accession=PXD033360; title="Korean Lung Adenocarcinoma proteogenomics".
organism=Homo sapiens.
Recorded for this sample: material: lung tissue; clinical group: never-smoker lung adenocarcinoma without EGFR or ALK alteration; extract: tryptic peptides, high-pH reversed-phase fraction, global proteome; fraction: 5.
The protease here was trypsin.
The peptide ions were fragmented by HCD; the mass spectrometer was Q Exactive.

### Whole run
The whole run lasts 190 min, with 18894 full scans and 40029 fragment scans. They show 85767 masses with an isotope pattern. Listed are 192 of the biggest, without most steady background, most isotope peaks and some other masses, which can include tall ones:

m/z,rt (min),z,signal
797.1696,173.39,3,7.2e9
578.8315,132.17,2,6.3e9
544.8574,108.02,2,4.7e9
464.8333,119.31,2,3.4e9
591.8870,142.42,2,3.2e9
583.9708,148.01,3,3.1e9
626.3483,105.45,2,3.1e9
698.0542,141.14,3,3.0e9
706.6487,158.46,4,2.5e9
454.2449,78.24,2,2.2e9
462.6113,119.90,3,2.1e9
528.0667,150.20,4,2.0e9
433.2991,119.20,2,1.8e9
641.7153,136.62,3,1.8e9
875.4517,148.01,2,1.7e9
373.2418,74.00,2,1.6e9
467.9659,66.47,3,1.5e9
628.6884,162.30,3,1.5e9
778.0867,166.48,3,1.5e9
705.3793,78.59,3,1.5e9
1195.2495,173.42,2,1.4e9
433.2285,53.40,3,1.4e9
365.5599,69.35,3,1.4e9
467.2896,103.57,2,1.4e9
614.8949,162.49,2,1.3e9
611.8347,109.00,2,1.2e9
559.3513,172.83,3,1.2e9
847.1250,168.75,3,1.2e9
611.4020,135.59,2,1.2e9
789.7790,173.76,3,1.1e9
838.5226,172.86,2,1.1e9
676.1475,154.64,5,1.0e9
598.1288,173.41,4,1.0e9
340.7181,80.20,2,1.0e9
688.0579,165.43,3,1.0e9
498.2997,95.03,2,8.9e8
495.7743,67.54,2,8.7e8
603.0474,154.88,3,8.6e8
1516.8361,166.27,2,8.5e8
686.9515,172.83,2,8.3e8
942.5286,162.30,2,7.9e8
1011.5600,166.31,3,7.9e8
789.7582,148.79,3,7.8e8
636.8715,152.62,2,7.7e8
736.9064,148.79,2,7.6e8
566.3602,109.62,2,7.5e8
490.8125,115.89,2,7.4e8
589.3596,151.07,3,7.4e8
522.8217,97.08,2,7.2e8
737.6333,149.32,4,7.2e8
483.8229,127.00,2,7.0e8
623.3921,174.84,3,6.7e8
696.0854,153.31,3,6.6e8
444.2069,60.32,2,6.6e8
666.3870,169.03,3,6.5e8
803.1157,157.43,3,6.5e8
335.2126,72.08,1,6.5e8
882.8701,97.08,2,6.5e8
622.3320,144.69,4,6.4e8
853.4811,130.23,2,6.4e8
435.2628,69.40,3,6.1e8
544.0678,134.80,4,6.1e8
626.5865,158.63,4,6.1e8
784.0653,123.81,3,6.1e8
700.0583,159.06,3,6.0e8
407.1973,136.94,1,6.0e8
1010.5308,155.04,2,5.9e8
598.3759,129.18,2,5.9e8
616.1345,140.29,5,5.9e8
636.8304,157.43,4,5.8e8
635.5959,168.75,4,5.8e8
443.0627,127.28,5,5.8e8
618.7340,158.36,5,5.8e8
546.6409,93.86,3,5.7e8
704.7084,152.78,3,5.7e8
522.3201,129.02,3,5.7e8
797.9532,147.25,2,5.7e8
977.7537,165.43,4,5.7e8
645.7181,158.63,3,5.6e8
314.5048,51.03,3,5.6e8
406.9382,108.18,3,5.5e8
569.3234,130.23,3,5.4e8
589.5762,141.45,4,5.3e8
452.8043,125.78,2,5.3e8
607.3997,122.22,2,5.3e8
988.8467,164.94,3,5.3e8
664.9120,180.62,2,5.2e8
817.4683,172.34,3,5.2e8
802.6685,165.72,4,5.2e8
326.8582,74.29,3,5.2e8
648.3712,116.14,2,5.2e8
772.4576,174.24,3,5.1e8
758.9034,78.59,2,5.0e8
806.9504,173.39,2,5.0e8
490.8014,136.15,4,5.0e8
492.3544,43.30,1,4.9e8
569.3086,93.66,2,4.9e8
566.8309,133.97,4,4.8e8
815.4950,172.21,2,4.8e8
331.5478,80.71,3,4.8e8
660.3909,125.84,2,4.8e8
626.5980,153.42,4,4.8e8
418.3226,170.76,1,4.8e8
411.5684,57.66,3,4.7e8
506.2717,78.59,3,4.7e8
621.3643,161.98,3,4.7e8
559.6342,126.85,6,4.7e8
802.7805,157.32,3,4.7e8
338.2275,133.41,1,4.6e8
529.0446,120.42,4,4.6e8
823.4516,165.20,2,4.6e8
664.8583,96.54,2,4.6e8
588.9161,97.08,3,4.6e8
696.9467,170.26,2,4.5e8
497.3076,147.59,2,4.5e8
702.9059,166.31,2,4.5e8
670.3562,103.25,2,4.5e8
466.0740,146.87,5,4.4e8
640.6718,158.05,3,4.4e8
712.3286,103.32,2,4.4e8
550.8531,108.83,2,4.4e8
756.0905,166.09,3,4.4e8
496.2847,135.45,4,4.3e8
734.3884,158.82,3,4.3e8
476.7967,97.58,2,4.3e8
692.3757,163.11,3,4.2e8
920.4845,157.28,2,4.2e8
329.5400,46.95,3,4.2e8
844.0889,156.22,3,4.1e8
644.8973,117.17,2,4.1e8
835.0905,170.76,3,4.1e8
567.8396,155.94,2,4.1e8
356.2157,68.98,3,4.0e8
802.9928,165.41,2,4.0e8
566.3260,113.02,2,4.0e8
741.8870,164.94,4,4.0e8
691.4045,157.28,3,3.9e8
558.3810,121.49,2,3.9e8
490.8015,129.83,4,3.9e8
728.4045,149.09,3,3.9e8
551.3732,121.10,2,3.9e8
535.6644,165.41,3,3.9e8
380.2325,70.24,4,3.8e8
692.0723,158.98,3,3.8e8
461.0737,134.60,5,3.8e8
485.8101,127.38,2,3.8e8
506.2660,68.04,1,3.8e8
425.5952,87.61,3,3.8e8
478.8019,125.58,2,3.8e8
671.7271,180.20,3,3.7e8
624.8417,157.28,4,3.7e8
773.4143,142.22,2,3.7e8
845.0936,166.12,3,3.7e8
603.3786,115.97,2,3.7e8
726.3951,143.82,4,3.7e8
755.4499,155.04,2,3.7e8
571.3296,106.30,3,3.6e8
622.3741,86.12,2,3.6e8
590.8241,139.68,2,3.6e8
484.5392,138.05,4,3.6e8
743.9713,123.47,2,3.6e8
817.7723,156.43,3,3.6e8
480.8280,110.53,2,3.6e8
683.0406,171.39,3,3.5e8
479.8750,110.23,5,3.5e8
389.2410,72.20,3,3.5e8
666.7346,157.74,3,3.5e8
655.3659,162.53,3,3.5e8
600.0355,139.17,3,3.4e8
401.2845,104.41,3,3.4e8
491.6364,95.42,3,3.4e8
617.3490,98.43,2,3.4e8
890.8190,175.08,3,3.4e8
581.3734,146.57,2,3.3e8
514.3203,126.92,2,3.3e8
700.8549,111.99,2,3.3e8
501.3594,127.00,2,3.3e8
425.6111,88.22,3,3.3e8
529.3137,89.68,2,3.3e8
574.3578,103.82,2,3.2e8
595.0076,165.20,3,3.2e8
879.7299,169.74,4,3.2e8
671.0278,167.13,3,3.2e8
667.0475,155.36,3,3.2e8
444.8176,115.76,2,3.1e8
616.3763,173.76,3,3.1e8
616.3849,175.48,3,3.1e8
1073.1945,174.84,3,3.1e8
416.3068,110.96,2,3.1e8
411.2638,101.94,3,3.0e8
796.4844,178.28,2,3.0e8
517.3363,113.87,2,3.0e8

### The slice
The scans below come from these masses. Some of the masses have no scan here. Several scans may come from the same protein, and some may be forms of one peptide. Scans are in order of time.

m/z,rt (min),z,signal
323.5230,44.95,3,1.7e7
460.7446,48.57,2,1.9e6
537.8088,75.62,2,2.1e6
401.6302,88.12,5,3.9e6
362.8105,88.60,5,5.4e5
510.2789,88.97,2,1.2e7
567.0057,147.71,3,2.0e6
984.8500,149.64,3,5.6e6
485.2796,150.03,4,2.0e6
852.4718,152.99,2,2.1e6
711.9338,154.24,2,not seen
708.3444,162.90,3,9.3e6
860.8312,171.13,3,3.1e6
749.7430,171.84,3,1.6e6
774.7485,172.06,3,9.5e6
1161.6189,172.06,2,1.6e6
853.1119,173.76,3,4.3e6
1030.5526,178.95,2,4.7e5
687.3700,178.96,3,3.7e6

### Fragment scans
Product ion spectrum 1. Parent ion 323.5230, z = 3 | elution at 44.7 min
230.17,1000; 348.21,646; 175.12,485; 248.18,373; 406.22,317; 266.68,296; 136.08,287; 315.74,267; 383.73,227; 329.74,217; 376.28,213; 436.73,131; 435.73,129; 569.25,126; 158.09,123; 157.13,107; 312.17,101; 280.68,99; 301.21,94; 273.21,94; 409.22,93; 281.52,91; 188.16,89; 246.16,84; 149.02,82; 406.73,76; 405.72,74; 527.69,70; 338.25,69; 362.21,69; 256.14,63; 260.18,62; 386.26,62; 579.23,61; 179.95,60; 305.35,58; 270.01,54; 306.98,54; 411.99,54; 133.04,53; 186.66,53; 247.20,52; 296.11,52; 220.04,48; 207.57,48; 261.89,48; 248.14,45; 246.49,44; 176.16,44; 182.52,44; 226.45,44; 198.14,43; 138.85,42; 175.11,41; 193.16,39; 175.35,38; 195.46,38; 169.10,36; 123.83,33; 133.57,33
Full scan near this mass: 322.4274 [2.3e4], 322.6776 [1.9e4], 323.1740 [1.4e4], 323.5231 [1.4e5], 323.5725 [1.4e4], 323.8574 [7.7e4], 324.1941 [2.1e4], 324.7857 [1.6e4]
Peak identities: none
Suggested sequence: none found

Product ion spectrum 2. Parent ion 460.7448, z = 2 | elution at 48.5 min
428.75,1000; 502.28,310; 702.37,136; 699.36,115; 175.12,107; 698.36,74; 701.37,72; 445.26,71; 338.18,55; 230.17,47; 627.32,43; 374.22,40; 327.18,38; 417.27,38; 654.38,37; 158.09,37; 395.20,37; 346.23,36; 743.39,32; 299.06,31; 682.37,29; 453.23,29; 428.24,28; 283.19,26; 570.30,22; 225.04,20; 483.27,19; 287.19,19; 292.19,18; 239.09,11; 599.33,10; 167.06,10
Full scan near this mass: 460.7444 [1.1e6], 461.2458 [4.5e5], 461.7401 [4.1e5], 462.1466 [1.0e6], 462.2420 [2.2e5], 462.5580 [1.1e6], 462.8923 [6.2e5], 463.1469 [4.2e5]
Peak identities: 428.75 = precursor-CH4SO++, 502.28 = b(4), 175.12 = y(1), 445.26 = b(3), 230.17 = cleaved tag, 374.22 = b(2), 417.27 = a(3), 158.09 = y(1)-NH3, 346.23 = a(2), 682.37 = b(6)-CH4SO, 570.30 = y(6)-CH4SO, 483.27 = y(5)-CH4SO, 287.19 = b(1), 599.33 = b(5)
Suggested sequence: [TMT6plex]-GSAGPM[Oxidation]R (0.99)
Source protein: RNA-binding protein 39 (RBM39, Q14498)

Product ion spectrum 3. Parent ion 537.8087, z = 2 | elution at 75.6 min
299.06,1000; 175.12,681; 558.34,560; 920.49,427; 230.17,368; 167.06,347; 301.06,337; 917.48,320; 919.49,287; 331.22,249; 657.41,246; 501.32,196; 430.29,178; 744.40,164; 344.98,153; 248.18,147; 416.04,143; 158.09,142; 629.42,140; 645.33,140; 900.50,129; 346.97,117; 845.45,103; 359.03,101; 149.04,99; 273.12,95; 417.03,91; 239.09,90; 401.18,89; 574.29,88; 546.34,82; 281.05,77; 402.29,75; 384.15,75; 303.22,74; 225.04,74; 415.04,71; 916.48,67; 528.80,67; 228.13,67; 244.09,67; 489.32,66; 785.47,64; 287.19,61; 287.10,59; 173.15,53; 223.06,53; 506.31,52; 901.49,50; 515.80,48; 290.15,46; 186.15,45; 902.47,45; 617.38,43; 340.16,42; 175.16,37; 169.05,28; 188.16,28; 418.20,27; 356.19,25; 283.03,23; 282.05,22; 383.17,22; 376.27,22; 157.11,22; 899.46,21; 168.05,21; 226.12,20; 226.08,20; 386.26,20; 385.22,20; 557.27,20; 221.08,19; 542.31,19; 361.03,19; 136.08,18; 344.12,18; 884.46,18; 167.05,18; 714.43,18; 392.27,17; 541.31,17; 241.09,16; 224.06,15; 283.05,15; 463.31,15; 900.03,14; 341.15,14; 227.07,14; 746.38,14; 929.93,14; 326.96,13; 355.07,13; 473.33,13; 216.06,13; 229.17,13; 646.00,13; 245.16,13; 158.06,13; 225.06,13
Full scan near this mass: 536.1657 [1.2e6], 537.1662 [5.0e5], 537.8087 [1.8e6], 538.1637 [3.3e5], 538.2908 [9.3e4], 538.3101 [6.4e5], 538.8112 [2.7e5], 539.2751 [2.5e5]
Peak identities: 175.12 = y(1), 558.34 = b(4), 230.17 = cleaved tag, 331.22 = b(1), 657.41 = b(5), 501.32 = b(3), 430.29 = b(2), 744.40 = y(7), 158.09 = y(1)-NH3, 629.42 = a(5), 645.33 = y(6), 900.50 = b(7), 273.12 = y(2)-NH3, 401.18 = y(3)-NH3, 574.29 = y(5), 402.29 = a(2), 303.22 = a(1), 528.80 = precursor-H2O++, 228.13 = int. VAG, 785.47 = b(6), 290.15 = y(2), 418.20 = y(3), 356.19 = int. AGVQ, 157.11 = y(1)-H2O, 557.27 = y(5)-NH3, 473.33 = a(3)
Suggested sequence: [TMT6plex]-TVAGVQDR (0.99)
Source protein: Protein tweety homolog 3 (TTYH3, Q9C0H2)

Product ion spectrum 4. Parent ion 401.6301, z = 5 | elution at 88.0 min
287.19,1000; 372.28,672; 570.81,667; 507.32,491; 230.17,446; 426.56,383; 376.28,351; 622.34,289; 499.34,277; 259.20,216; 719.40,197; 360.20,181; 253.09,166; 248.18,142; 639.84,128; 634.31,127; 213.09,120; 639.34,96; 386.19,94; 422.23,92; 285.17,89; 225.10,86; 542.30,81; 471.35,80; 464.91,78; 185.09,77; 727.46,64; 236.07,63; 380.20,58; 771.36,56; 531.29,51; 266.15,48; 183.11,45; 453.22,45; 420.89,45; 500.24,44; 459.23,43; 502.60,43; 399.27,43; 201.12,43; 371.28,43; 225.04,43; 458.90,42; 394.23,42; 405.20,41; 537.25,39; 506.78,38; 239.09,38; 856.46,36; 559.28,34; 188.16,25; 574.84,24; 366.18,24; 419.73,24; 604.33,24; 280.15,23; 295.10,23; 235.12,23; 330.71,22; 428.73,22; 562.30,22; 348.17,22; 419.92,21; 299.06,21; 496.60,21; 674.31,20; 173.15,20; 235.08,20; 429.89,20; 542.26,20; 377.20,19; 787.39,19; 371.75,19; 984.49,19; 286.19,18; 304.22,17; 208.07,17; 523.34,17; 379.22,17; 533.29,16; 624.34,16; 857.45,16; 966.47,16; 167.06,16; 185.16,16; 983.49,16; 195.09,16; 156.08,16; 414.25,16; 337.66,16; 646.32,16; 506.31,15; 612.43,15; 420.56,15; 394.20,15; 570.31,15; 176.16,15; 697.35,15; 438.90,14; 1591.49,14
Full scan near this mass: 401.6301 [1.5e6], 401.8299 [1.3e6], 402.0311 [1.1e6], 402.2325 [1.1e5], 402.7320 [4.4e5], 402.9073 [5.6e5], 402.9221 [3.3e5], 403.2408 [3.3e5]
Peak identities: 287.19 = b(1), 372.28 = a(2), 570.81 = y(8)++, 507.32 = y(2), 230.17 = cleaved tag, 426.56 = y(9)+++, 376.28 = y(1), 622.34 = y(3), 499.34 = b(3), 259.20 = a(1), 719.40 = y(4), 360.20 = y(4)++, 253.09 = int. DH, 639.84 = y(9)++ iso1, 213.09 = int. PD, 639.34 = y(9)++, 422.23 = int. HGAR, 285.17 = int. GAR, 225.10 = int. DH-CO, 542.30 = y(7)++, 471.35 = a(3), 464.91 = y(10)+++, 185.09 = int. PD-CO, 727.46 = b(5), 502.60 = y(11)+++, 506.78 = y(6)++, 856.46 = y(5), 574.84 = b(9)++, 366.18 = int. LDH, 419.73 = y(5)-H2O++, 604.33 = y(3)-H2O, 235.12 = int. HP, 428.73 = y(5)++, 562.30 = y(8)-NH3++, 533.29 = y(7)-H2O++, 195.09 = int. HG, 612.43 = b(4)
Suggested sequence: [TMT6plex]-GLVLDHGARHPDMK[TMT6plex] (0.99)
Source protein: T-complex protein 1 subunit zeta (CCT6A, P40227) (or a close relative)

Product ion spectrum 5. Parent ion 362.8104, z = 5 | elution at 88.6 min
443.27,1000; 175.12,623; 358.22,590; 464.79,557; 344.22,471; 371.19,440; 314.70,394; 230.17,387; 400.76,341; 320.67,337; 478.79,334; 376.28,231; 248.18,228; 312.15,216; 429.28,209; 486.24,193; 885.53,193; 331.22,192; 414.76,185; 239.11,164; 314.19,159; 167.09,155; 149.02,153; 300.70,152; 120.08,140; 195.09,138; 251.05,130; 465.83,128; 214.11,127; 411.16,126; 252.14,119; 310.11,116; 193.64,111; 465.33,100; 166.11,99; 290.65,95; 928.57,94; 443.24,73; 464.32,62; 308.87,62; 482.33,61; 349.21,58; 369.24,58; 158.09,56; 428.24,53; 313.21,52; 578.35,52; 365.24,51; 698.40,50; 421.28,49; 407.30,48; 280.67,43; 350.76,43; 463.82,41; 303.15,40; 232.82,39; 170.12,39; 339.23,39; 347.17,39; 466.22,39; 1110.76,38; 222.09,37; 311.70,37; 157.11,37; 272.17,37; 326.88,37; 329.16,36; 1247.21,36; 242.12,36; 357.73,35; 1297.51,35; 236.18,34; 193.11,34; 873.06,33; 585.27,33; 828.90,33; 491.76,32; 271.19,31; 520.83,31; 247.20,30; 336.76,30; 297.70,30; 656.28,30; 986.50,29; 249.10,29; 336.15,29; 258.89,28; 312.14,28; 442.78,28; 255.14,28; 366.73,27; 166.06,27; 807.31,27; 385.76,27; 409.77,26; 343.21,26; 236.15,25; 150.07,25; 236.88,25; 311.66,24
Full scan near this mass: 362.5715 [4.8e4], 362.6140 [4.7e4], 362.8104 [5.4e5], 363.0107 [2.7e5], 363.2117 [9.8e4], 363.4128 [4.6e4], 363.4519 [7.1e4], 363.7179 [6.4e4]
Peak identities: 443.27 = b(6)++, 175.12 = y(1), 358.22 = b(4)++, 371.19 = y(6)++, 314.70 = b(3)++, 230.17 = cleaved tag, 320.67 = y(5)++, 478.79 = b(7)++, 312.15 = y(5)-NH3++, 486.24 = y(4)-NH3, 885.53 = b(6), 331.22 = y(2), 414.76 = b(5)++, 239.11 = int. TH, 314.19 = y(2)-NH3, 167.09 = int. HG-CO, 195.09 = int. HG, 214.11 = y(5)+++, 411.16 = int. THGD, 252.14 = y(4)++, 310.11 = int. HGD, 193.64 = b(1)++, 166.11 = y(2)++, 482.33 = b(2)-NH3, 349.21 = b(4)-H2O++, 158.09 = y(1)-NH3, 428.24 = y(3)-H2O, 313.21 = y(2)-H2O, 698.40 = b(4)-NH3, 466.22 = int. HGDR, 157.11 = y(1)-H2O, 329.16 = int. GDR, 491.76 = y(9)++, 311.66 = y(5)-H2O++
Suggested sequence: [TMT6plex]-RLESLGALTHGDRR (0.99)
Source protein: Protein strawberry notch homolog 1 (SBNO1, A3KN83) (or a close relative)

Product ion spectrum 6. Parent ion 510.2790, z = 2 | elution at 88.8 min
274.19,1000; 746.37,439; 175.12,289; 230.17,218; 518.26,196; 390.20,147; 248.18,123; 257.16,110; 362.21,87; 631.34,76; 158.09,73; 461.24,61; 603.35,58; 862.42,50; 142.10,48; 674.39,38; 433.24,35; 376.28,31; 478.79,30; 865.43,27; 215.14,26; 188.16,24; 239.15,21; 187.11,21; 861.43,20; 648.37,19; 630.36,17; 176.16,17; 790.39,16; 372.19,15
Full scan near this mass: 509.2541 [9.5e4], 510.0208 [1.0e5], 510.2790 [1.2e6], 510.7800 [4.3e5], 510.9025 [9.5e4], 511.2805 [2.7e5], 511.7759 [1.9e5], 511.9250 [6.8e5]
Peak identities: 274.19 = y(2), 746.37 = b(5), 175.12 = y(1), 230.17 = cleaved tag, 518.26 = b(3), 390.20 = b(1), 257.16 = y(2)-NH3, 362.21 = a(1), 631.34 = b(4), 158.09 = y(1)-NH3, 461.24 = b(2), 603.35 = a(4), 433.24 = a(2), 630.36 = y(6), 372.19 = y(3)-NH3
Suggested sequence: [TMT6plex]-C[Carbamidomethyl]AGIDVR (0.99)
Source protein: Methionine aminopeptidase 2 (METAP2, P50579)

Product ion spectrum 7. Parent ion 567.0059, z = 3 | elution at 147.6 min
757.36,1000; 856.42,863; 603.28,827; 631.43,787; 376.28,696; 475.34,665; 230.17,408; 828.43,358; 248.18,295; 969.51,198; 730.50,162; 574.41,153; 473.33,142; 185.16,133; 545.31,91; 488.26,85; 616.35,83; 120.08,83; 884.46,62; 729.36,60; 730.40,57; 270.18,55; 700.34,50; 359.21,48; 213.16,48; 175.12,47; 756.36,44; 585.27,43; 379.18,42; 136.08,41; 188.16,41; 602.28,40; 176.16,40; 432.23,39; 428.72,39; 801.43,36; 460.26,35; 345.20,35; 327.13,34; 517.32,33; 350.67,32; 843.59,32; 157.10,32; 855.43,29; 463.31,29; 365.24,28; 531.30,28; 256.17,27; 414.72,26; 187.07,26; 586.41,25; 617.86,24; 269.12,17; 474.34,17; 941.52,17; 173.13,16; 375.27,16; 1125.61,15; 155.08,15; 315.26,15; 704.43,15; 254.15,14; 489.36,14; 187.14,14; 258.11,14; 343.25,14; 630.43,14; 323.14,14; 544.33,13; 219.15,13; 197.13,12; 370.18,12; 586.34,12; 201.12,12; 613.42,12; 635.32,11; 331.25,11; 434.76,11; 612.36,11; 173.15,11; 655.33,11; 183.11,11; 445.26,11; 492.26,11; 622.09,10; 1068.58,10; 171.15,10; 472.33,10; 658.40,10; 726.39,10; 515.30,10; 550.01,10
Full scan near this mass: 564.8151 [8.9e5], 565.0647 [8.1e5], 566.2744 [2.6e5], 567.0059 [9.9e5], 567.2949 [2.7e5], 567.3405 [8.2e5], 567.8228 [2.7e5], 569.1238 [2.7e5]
Peak identities: 757.36 = b(5), 856.42 = b(6), 603.28 = b(3), 631.43 = y(4), 376.28 = y(1), 475.34 = y(2), 230.17 = cleaved tag, 828.43 = a(6), 969.51 = b(7), 730.50 = y(5), 574.41 = y(3), 185.16 = int. VL-CO, 488.26 = b(2), 729.36 = a(5), 270.18 = int. GVL, 700.34 = b(4), 359.21 = b(1), 213.16 = int. VL, 585.27 = b(3)-H2O, 460.26 = a(2), 843.59 = y(6), 157.10 = int. GV, 256.17 = int. VGV, 941.52 = a(7), 1125.61 = b(9), 155.08 = int. PG, 254.15 = int. PGV, 613.42 = y(4)-H2O, 1068.58 = b(8)
Suggested sequence: [TMT6plex]-EEDPGVLVGVVK[TMT6plex] (0.99)
Source protein: Cadherin-related family member 2 (CDHR2, Q9BYE9)

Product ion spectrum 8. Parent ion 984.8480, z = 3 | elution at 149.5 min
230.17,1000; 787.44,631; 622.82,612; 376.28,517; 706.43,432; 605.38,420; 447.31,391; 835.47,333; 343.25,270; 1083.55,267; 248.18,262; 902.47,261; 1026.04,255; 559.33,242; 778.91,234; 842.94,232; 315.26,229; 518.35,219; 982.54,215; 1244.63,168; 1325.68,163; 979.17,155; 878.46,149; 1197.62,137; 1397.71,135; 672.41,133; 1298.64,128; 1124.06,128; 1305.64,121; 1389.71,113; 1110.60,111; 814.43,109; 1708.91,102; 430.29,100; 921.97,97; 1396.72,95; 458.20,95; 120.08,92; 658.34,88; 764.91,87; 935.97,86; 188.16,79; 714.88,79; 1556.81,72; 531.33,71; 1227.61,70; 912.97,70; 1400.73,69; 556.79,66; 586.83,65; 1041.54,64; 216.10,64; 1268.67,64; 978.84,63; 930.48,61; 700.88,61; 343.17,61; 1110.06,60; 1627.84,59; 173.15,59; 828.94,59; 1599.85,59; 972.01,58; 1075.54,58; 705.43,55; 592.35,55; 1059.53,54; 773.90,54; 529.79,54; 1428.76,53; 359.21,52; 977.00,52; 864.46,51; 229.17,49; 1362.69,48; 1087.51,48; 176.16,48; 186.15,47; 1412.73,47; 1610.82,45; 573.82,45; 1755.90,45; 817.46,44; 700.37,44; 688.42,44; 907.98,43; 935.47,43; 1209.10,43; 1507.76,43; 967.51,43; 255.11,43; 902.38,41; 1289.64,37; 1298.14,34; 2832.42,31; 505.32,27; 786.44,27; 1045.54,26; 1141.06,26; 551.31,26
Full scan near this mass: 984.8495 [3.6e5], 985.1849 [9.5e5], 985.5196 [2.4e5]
Peak identities: 230.17 = cleaved tag, 787.44 = b(5), 622.82 = b(9)++, 376.28 = y(1), 706.43 = y(5), 605.38 = y(4), 447.31 = y(2), 835.47 = y(6), 343.25 = b(1), 1083.55 = y(19)++, 902.47 = b(6), 1026.04 = y(18)++, 559.33 = b(3), 778.91 = b(12)++, 842.94 = b(14)++, 315.26 = a(1), 518.35 = y(3), 982.54 = y(7), 1244.63 = b(9), 1325.68 = y(11), 979.17 = precursor-NH3+++, 878.46 = b(15)++, 1197.62 = y(9), 672.41 = b(4), 1298.64 = b(10)-NH3, 1124.06 = b(19)++, 1305.64 = y(23)++, 1110.60 = y(8), 814.43 = b(13)++, 1708.91 = y(15), 430.29 = b(2), 921.97 = b(16)++, 1396.72 = y(12), 458.20 = int. DDRA, 120.08 = immonium F, 658.34 = b(10)++, 714.88 = b(11)++, 1556.81 = b(12), 531.33 = a(3), 1227.61 = b(9)-NH3, 912.97 = b(16)-H2O++, 556.79 = b(8)-NH3++, 1041.54 = b(7)-NH3, 216.10 = int. SQ, 1268.67 = y(10), 978.84 = precursor-H2O+++, 343.17 = int. DRA, 1627.84 = b(13), 1599.85 = a(13), 1059.53 = b(18)++, 529.79 = b(7)++, 1428.76 = b(11), 977.00 = b(17)-H2O++, 1610.82 = b(13)-NH3, 1755.90 = b(15), 817.46 = y(6)-H2O, 688.42 = y(5)-H2O, 1209.10 = b(21)-H2O++, 1507.76 = y(13)-NH3, 1141.06 = y(20)++
Suggested sequence: [TMT6plex]-LSELDDRADALQAGASQFETSAAK[TMT6plex] (0.99)
Source protein: Vesicle-associated membrane protein 2 (VAMP2, P63027) (or a close relative)

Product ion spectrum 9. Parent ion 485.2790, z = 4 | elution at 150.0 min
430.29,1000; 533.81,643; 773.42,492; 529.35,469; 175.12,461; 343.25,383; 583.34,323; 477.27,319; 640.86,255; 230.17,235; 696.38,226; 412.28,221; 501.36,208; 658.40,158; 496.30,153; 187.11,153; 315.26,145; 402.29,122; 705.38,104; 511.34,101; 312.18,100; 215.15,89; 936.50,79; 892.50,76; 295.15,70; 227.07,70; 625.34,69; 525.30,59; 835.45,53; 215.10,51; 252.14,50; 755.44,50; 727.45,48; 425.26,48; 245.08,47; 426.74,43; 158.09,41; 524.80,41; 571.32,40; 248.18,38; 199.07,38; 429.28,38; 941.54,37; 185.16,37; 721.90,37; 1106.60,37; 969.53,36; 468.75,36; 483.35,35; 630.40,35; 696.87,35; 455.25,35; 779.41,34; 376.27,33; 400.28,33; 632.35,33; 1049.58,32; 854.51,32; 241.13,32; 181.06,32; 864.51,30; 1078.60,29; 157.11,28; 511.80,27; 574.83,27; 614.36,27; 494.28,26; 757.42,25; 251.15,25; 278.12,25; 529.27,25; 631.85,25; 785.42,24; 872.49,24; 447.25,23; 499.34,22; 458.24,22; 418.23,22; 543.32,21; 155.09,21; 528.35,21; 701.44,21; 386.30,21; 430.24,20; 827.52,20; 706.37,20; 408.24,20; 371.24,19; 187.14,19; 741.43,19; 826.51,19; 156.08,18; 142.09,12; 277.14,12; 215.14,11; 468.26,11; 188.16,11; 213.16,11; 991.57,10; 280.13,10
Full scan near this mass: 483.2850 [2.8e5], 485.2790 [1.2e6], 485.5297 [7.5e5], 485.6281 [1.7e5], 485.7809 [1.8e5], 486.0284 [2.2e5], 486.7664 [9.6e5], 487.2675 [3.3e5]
Peak identities: 430.29 = b(2), 533.81 = y(9)++, 773.42 = b(5), 529.35 = b(3), 175.12 = y(1), 343.25 = b(1), 583.34 = y(10)++, 477.27 = y(8)++, 640.86 = y(11)++, 230.17 = cleaved tag, 696.38 = y(6), 412.28 = b(2)-H2O, 501.36 = a(3), 658.40 = b(4), 496.30 = y(4), 187.11 = int. SV, 315.26 = a(1), 402.29 = a(2), 705.38 = y(12)++, 511.34 = b(3)-H2O, 312.18 = y(2), 936.50 = y(8)-NH3, 295.15 = y(2)-NH3, 227.07 = int. ED-H2O, 625.34 = y(5), 525.30 = y(9)-NH3++, 835.45 = y(7)-NH3, 215.10 = int. DV, 425.26 = y(3), 245.08 = int. ED, 426.74 = y(7)++, 158.09 = y(1)-NH3, 524.80 = y(9)-H2O++, 185.16 = int. VL-CO, 721.90 = b(11)++, 468.75 = y(8)-NH3++, 630.40 = a(4), 696.87 = y(12)-NH3++, 632.35 = y(11)-NH3++, 1049.58 = y(9)-NH3, 157.11 = y(1)-H2O, 574.83 = y(10)-NH3++, 757.42 = b(12)++, 251.15 = int. LH, 631.85 = y(11)-H2O++, 872.49 = b(6), 458.24 = int. TRAE, 418.23 = y(7)-NH3++, 408.24 = y(3)-NH3, 371.24 = int. LTR, 187.14 = int. LT-CO, 215.14 = int. LT, 468.26 = y(8)-H2O++, 213.16 = int. VL
Suggested sequence: [TMT6plex]-LSVEDVLTRAEALHR (0.99)
Source protein: TBC1 domain family member 17 (TBC1D17, Q9HA65)

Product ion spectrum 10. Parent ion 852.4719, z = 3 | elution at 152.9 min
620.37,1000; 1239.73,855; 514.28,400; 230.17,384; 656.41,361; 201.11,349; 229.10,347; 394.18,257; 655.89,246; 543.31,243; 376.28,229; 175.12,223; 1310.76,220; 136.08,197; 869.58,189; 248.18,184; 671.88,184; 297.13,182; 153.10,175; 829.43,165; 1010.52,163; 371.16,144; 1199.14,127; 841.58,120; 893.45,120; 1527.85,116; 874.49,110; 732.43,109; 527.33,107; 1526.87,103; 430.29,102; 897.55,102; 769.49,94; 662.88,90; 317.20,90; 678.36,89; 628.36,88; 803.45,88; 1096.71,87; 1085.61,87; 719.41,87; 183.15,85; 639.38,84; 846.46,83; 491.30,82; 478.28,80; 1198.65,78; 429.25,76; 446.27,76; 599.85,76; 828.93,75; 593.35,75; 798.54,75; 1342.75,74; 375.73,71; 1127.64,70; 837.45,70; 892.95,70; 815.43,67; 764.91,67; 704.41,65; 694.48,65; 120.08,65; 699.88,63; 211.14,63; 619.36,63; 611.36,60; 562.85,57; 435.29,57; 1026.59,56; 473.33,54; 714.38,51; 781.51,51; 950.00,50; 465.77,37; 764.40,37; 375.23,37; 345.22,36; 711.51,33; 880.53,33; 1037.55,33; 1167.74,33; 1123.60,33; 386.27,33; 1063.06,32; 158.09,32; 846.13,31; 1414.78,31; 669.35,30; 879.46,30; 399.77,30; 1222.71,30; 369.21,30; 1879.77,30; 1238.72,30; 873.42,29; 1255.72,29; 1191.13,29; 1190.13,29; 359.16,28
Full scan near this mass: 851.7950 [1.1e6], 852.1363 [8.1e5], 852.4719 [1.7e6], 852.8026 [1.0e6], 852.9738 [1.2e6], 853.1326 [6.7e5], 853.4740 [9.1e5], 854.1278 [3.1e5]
Peak identities: 514.28 = b(6)++, 230.17 = cleaved tag, 656.41 = y(6), 175.12 = y(1), 136.08 = immonium Y, 671.88 = y(13)++, 829.43 = b(13)++ iso1, 1010.52 = b(6)-NH3, 893.45 = b(14)++ iso1, 732.43 = b(4)-NH3, 1526.87 = y(15), 430.29 = b(2), 897.55 = y(8), 769.49 = y(7), 662.88 = y(13)-H2O++, 317.20 = b(1), 678.36 = b(10)++, 628.36 = y(12)++, 639.38 = y(6)-NH3, 846.46 = precursor-NH3+++ iso1, 429.25 = y(4)-NH3, 446.27 = y(4), 599.85 = y(11)++, 828.93 = b(13)++, 593.35 = b(3), 1342.75 = y(13), 375.73 = b(4)++ iso1, 1127.64 = y(10), 892.95 = b(14)++, 764.91 = b(12)++ iso1, 1026.59 = y(9), 764.40 = b(12)++, 375.23 = b(4)++, 345.22 = y(3), 880.53 = y(8)-NH3, 1123.60 = b(7)-NH3, 158.09 = y(1)-NH3, 846.13 = precursor-NH3+++, 669.35 = b(10)-H2O++, 369.21 = int. PLTG, 1255.72 = y(12), 1190.13 = b(20)++, 359.16 = int. TEQ
Suggested sequence: [TMT6plex]-SIYRYDLASGATEQLPLTGLR via the M+2 peak (0.99)
Source protein: Sortilin-related receptor (SORL1, Q92673)

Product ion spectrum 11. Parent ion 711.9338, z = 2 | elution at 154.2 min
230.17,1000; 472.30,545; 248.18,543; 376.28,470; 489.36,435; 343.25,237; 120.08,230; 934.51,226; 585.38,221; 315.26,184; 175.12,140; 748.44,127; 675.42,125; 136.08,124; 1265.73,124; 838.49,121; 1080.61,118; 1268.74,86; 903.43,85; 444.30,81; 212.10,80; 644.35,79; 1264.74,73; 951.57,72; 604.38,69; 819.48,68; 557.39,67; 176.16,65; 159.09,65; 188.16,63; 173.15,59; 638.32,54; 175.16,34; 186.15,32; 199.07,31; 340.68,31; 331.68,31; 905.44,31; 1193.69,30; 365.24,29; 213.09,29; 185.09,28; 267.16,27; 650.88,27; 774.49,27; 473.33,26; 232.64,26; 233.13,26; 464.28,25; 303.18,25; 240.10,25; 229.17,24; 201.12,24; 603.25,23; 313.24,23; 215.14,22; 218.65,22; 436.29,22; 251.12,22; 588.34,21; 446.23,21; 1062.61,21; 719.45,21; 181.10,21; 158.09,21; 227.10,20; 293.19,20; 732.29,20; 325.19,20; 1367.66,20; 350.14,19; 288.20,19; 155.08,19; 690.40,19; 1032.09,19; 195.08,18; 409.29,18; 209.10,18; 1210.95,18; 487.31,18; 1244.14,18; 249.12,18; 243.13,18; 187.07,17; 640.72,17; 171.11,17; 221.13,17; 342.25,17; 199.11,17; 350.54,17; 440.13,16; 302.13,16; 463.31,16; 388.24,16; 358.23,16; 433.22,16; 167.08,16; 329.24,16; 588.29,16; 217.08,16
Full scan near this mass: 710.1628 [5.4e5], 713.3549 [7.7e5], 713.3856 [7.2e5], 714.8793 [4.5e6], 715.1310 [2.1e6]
Peak identities: 230.17 = cleaved tag, 472.30 = b(2), 376.28 = y(1), 489.36 = y(2), 343.25 = b(1), 934.51 = b(6), 585.38 = b(3), 315.26 = a(1), 748.44 = b(4), 675.42 = y(4), 136.08 = immonium Y, 838.49 = y(5), 1080.61 = y(7), 444.30 = a(2), 951.57 = y(6), 604.38 = y(3), 819.48 = b(5), 557.39 = a(3), 215.14 = int. EI-CO, 1062.61 = y(7)-H2O, 350.14 = int. YAD, 243.13 = int. EI, 187.07 = int. AD
Suggested sequence: [TMT6plex]-LEIYADLK[TMT6plex] (0.99)
Source protein: Protein strawberry notch homolog 1 (SBNO1, A3KN83)

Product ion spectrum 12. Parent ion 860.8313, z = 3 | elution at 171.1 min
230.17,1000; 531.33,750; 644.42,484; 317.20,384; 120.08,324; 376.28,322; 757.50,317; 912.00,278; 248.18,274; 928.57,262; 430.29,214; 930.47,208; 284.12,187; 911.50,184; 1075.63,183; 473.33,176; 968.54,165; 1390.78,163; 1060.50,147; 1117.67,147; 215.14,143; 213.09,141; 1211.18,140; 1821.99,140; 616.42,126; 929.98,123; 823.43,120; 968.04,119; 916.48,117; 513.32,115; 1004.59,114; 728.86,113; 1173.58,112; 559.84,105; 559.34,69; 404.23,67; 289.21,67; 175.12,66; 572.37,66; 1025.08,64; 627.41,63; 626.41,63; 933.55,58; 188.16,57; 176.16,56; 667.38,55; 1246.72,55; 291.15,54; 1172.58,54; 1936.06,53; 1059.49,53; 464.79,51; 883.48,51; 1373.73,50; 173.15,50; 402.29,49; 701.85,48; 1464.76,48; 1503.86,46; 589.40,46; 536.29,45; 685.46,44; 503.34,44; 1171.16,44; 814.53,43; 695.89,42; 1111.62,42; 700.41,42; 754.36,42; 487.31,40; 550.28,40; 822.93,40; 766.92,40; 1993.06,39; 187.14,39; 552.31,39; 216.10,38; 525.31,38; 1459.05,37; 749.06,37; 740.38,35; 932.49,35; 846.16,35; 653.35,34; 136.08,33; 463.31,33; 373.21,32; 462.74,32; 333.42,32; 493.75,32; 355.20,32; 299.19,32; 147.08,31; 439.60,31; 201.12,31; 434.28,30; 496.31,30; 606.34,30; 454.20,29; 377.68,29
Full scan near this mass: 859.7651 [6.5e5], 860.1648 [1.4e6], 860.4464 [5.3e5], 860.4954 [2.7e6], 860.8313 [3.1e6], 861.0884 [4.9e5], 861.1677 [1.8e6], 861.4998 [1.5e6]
Peak identities: 230.17 = cleaved tag, 531.33 = b(3), 644.42 = b(4), 317.20 = b(1), 120.08 = immonium F, 376.28 = y(1), 757.50 = b(5), 912.00 = y(16)++ iso1, 928.57 = b(8), 430.29 = b(2), 911.50 = y(16)++, 1075.63 = b(9), 968.54 = y(17)++ iso1, 1390.78 = y(11), 1117.67 = y(8), 215.14 = int. IT, 1821.99 = y(16), 616.42 = a(4), 968.04 = y(17)++, 513.32 = b(3)-H2O, 1004.59 = y(7), 559.84 = y(8)++ iso1, 559.34 = y(8)++, 289.21 = a(1), 572.37 = y(3)-NH3, 627.41 = b(4)-H2O iso1, 626.41 = b(4)-H2O, 933.55 = y(6), 667.38 = y(10)++, 1246.72 = y(9), 1373.73 = y(11)-NH3, 402.29 = a(2), 1503.86 = y(12), 589.40 = y(3), 685.46 = y(4)-NH3, 503.34 = a(3), 814.53 = b(6), 695.89 = y(11)++, 187.14 = int. IT-CO
Suggested sequence: [TMT6plex]-SITIIGGGFLGSELAC[Carbamidomethyl]ALGRK[TMT6plex] via the M+2 peak (0.99)
Source protein: Apoptosis-inducing factor 1, mitochondrial (AIFM1, O95831)

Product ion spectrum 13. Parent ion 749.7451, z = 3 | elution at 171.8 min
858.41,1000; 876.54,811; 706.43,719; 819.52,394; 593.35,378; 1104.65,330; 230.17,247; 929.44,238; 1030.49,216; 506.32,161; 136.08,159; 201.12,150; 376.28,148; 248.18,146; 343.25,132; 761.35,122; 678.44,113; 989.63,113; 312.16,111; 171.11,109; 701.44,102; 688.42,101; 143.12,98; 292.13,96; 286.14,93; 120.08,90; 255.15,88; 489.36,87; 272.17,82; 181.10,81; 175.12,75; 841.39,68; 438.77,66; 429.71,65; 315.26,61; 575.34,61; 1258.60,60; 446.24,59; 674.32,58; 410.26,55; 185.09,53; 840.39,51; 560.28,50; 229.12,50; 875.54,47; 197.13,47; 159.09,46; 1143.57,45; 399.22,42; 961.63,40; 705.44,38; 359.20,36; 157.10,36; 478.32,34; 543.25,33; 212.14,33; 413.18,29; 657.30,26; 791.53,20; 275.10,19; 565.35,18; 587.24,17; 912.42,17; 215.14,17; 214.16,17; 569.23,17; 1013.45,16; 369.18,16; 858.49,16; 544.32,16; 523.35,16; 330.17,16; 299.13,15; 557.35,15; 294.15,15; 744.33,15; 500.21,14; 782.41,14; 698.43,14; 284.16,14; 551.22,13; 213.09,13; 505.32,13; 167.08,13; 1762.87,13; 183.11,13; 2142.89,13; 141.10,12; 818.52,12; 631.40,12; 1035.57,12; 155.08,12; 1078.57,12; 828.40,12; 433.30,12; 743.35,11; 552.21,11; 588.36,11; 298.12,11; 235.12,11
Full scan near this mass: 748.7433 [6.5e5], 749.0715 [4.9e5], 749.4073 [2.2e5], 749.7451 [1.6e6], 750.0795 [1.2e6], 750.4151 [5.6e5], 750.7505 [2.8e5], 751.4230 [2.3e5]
Peak identities: 858.41 = y(8), 876.54 = b(6), 706.43 = b(4), 819.52 = b(5), 593.35 = b(3), 1104.65 = b(8), 230.17 = cleaved tag, 929.44 = y(9), 1030.49 = y(10), 506.32 = b(2), 136.08 = immonium Y, 201.12 = int. SL, 343.25 = b(1), 761.35 = y(7), 678.44 = a(4), 989.63 = b(7), 312.16 = int. DLT-H2O, 171.11 = int. LG, 688.42 = b(4)-H2O, 143.12 = int. LG-CO, 286.14 = int. GID, 255.15 = y(2)-NH3, 272.17 = y(2), 175.12 = y(1), 841.39 = y(8)-NH3, 429.71 = y(8)++, 315.26 = a(1), 575.34 = b(3)-H2O, 1258.60 = y(12), 446.24 = y(4), 674.32 = y(6), 185.09 = int. PS, 840.39 = y(8)-H2O, 560.28 = y(5), 229.12 = int. ID, 197.13 = int. LT-H2O, 1143.57 = y(11), 399.22 = int. LGID, 961.63 = a(7), 359.20 = y(3), 157.10 = int. PS-CO, 478.32 = a(2), 543.25 = y(5)-NH3, 413.18 = int. PSNN, 657.30 = y(6)-NH3, 791.53 = a(5), 565.35 = a(3), 587.24 = int. PSNNSS, 912.42 = y(9)-NH3, 215.14 = int. LT, 330.17 = int. DLT, 299.13 = int. PSN, 744.33 = y(7)-NH3, 500.21 = int. PSNNS, 167.08 = int. PS-H2O, 183.11 = int. SL-H2O
Suggested sequence: [TMT6plex]-LYSLLGIDLTAPSNNSSPR (0.99)
Source protein: Protein strawberry notch homolog 1 (SBNO1, A3KN83)

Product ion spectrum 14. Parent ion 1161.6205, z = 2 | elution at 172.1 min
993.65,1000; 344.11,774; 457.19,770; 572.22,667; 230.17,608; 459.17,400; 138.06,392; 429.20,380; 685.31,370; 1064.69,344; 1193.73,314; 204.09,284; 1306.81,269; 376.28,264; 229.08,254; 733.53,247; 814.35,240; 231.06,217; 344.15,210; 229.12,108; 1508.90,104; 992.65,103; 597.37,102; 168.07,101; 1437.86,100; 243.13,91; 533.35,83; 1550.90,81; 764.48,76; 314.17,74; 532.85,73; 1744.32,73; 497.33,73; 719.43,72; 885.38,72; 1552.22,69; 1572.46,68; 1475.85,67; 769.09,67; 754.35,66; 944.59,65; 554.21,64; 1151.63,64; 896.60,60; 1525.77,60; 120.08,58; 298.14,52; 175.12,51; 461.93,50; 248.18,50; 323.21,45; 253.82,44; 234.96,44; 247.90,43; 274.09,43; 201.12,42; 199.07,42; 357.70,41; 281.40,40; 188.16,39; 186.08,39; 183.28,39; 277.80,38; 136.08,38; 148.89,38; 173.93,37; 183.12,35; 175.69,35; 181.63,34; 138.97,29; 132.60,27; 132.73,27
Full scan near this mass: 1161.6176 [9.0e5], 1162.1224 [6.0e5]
Peak identities: 993.65 = y(4), 344.11 = b(3), 457.19 = b(4), 572.22 = b(5), 230.17 = cleaved tag, 459.17 = int. DDID, 429.20 = a(4), 685.31 = b(6), 1064.69 = y(5), 1193.73 = y(6), 1306.81 = y(7), 376.28 = y(1), 229.08 = b(2), 733.53 = y(2), 814.35 = b(7), 231.06 = int. DD, 344.15 = int. DDI, 229.12 = int. DI, 1508.90 = y(9), 1437.86 = y(8), 243.13 = int. IE, 314.17 = int. IEA, 719.43 = y(8)++, 885.38 = b(8), 554.21 = b(5)-H2O, 896.60 = y(3), 298.14 = int. EAP, 201.12 = int. DI-CO, 136.08 = immonium Y
Suggested sequence: [Acetyl]-ADDIDIEAMLEAPYK[TMT6plex]K[TMT6plex] (0.99)
Source protein: RNA-binding protein 39 (RBM39, Q14498)

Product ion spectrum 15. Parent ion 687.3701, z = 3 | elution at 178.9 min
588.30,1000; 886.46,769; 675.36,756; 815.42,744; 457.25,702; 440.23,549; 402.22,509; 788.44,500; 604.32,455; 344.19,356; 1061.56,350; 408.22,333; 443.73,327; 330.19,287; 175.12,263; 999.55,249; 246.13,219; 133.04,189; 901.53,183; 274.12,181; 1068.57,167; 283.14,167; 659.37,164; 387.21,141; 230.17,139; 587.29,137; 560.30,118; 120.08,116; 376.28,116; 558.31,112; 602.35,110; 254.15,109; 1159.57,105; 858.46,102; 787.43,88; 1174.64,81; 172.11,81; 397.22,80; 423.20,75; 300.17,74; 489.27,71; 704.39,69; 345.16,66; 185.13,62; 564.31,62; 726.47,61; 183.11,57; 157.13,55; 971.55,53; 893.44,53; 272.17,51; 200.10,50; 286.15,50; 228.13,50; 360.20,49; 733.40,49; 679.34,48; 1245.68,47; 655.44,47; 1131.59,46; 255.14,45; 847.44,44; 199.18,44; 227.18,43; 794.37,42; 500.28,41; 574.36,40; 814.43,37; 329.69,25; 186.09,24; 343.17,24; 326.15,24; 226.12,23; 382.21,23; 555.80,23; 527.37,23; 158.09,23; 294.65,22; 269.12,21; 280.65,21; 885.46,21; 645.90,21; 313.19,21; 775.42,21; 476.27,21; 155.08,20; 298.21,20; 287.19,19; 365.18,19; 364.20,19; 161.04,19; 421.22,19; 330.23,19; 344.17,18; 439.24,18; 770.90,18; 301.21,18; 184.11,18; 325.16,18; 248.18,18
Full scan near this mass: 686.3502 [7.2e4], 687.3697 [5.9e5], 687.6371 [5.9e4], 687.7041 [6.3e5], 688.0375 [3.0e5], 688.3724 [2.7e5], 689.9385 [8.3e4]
Peak identities: 588.30 = b(3), 886.46 = b(6), 675.36 = y(6), 815.42 = b(5), 457.25 = y(4), 440.23 = y(4)-NH3, 402.22 = b(2), 788.44 = y(7), 604.32 = y(5), 1061.56 = y(9), 175.12 = y(1), 999.55 = b(7), 246.13 = int. IC[Carbamidomethyl]-CO, 133.04 = immonium C(cam), 901.53 = y(8), 274.12 = int. IC[Carbamidomethyl], 283.14 = int. PGQ, 387.21 = int. IC[Carbamidomethyl]L, 230.17 = cleaved tag, 587.29 = y(5)-NH3, 560.30 = a(3), 120.08 = immonium F, 1159.57 = b(8), 858.46 = a(6), 787.43 = a(5), 1174.64 = y(10), 172.11 = int. QA-CO, 345.16 = int. AIC[Carbamidomethyl], 185.13 = int. AI, 157.13 = int. AI-CO, 971.55 = a(7), 200.10 = int. QA, 286.15 = y(2)-NH3, 228.13 = int. VQ, 360.20 = y(3), 1245.68 = y(11), 1131.59 = a(8), 199.18 = int. LL-CO, 227.18 = int. LL, 186.09 = int. GQ, 343.17 = y(3)-NH3, 158.09 = y(1)-NH3, 313.19 = int. QAI, 155.08 = int. PG, 298.21 = int. LLA, 287.19 = b(1), 439.24 = y(4)-H2O
Suggested sequence: [TMT6plex]-GDWVQAIC[Carbamidomethyl]LLAFPGQR (0.99)
Source protein: Docking protein 2 (DOK2, O60496)

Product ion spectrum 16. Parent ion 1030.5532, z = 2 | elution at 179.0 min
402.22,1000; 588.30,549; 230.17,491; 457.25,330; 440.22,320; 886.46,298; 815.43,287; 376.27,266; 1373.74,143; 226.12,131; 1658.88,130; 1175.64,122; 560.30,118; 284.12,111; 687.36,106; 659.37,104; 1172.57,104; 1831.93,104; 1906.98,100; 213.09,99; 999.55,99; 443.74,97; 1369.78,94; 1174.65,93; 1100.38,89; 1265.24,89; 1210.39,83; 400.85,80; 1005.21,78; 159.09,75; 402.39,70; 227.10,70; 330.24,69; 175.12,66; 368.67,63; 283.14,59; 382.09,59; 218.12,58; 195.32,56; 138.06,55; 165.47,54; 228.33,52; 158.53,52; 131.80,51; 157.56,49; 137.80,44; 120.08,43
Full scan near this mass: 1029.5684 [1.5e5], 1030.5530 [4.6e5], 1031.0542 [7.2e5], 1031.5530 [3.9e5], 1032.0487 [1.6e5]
The same neutral mass as scan 15, at another charge and at about the same time. The peaks in common include scan 15's b(2), b(3), b(5), b(6), b(7), y(1), y(4) and y(10).
Peak identities: 402.22 = b(2), 588.30 = b(3), 230.17 = cleaved tag, 457.25 = y(4), 440.22 = y(4)-NH3, 886.46 = b(6), 815.43 = b(5), 1373.74 = y(12), 1658.88 = y(14), 1175.64 = y(10) iso1, 560.30 = a(3), 687.36 = b(4), 659.37 = a(4), 999.55 = b(7), 1174.65 = y(10), 159.09 = immonium W, 175.12 = y(1), 283.14 = int. PGQ, 120.08 = immonium F
Suggested sequence: [TMT6plex]-GDWVQAIC[Carbamidomethyl]LLAFPGQR (0.99)
Source protein: Docking protein 2 (DOK2, O60496)

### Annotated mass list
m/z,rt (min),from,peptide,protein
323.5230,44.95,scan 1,unknown,-
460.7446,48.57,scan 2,[TMT6plex]-GSAGPM[Oxidation]R,RBM39
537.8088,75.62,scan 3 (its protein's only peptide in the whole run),[TMT6plex]-TVAGVQDR,TTYH3 (rests on one peptide)
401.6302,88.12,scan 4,[TMT6plex]-GLVLDHGARHPDMK[TMT6plex],CCT6A (or a close relative)
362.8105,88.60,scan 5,[TMT6plex]-RLESLGALTHGDRR,SBNO1 (or a close relative)
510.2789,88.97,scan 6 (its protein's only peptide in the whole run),[TMT6plex]-C[Carbamidomethyl]AGIDVR,METAP2 (rests on one peptide)
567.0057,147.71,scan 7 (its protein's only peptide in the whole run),[TMT6plex]-EEDPGVLVGVVK[TMT6plex],CDHR2 (rests on one peptide)
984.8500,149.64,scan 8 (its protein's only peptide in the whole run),[TMT6plex]-LSELDDRADALQAGASQFETSAAK[TMT6plex],VAMP2 (or a close relative) (rests on one peptide)
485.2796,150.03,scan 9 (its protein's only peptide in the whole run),[TMT6plex]-LSVEDVLTRAEALHR,TBC1D17 (rests on one peptide)
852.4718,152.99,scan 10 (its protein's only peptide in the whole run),[TMT6plex]-SIYRYDLASGATEQLPLTGLR via the M+2 peak,SORL1 (rests on one peptide)
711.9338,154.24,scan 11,[TMT6plex]-LEIYADLK[TMT6plex],SBNO1
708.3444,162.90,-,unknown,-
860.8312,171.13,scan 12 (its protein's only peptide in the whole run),[TMT6plex]-SITIIGGGFLGSELAC[Carbamidomethyl]ALGRK[TMT6plex] via the M+2 peak,AIFM1 (rests on one peptide)
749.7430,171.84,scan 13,[TMT6plex]-LYSLLGIDLTAPSNNSSPR,SBNO1
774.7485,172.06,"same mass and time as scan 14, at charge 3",[Acetyl]-ADDIDIEAMLEAPYK[TMT6plex]K[TMT6plex],RBM39
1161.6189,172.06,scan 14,[Acetyl]-ADDIDIEAMLEAPYK[TMT6plex]K[TMT6plex],RBM39
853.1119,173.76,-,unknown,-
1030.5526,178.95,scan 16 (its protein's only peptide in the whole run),[TMT6plex]-GDWVQAIC[Carbamidomethyl]LLAFPGQR,DOK2 (rests on one peptide)
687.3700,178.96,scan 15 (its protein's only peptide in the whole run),[TMT6plex]-GDWVQAIC[Carbamidomethyl]LLAFPGQR,DOK2 (rests on one peptide)

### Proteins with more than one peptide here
- Scans 2 and 14: 2 peptides of RNA-binding protein 39 (RBM39, Q14498). These scans cover residues 2-17 and 245-251 of its 530 residues.
- Scans 5, 11 and 13: 3 peptides of Protein strawberry notch homolog 1 (SBNO1, A3KN83). These scans cover residues 677-695, 1012-1025 and 1244-1251 of its 1393 residues. 1 of the peptides could also come from a close relative.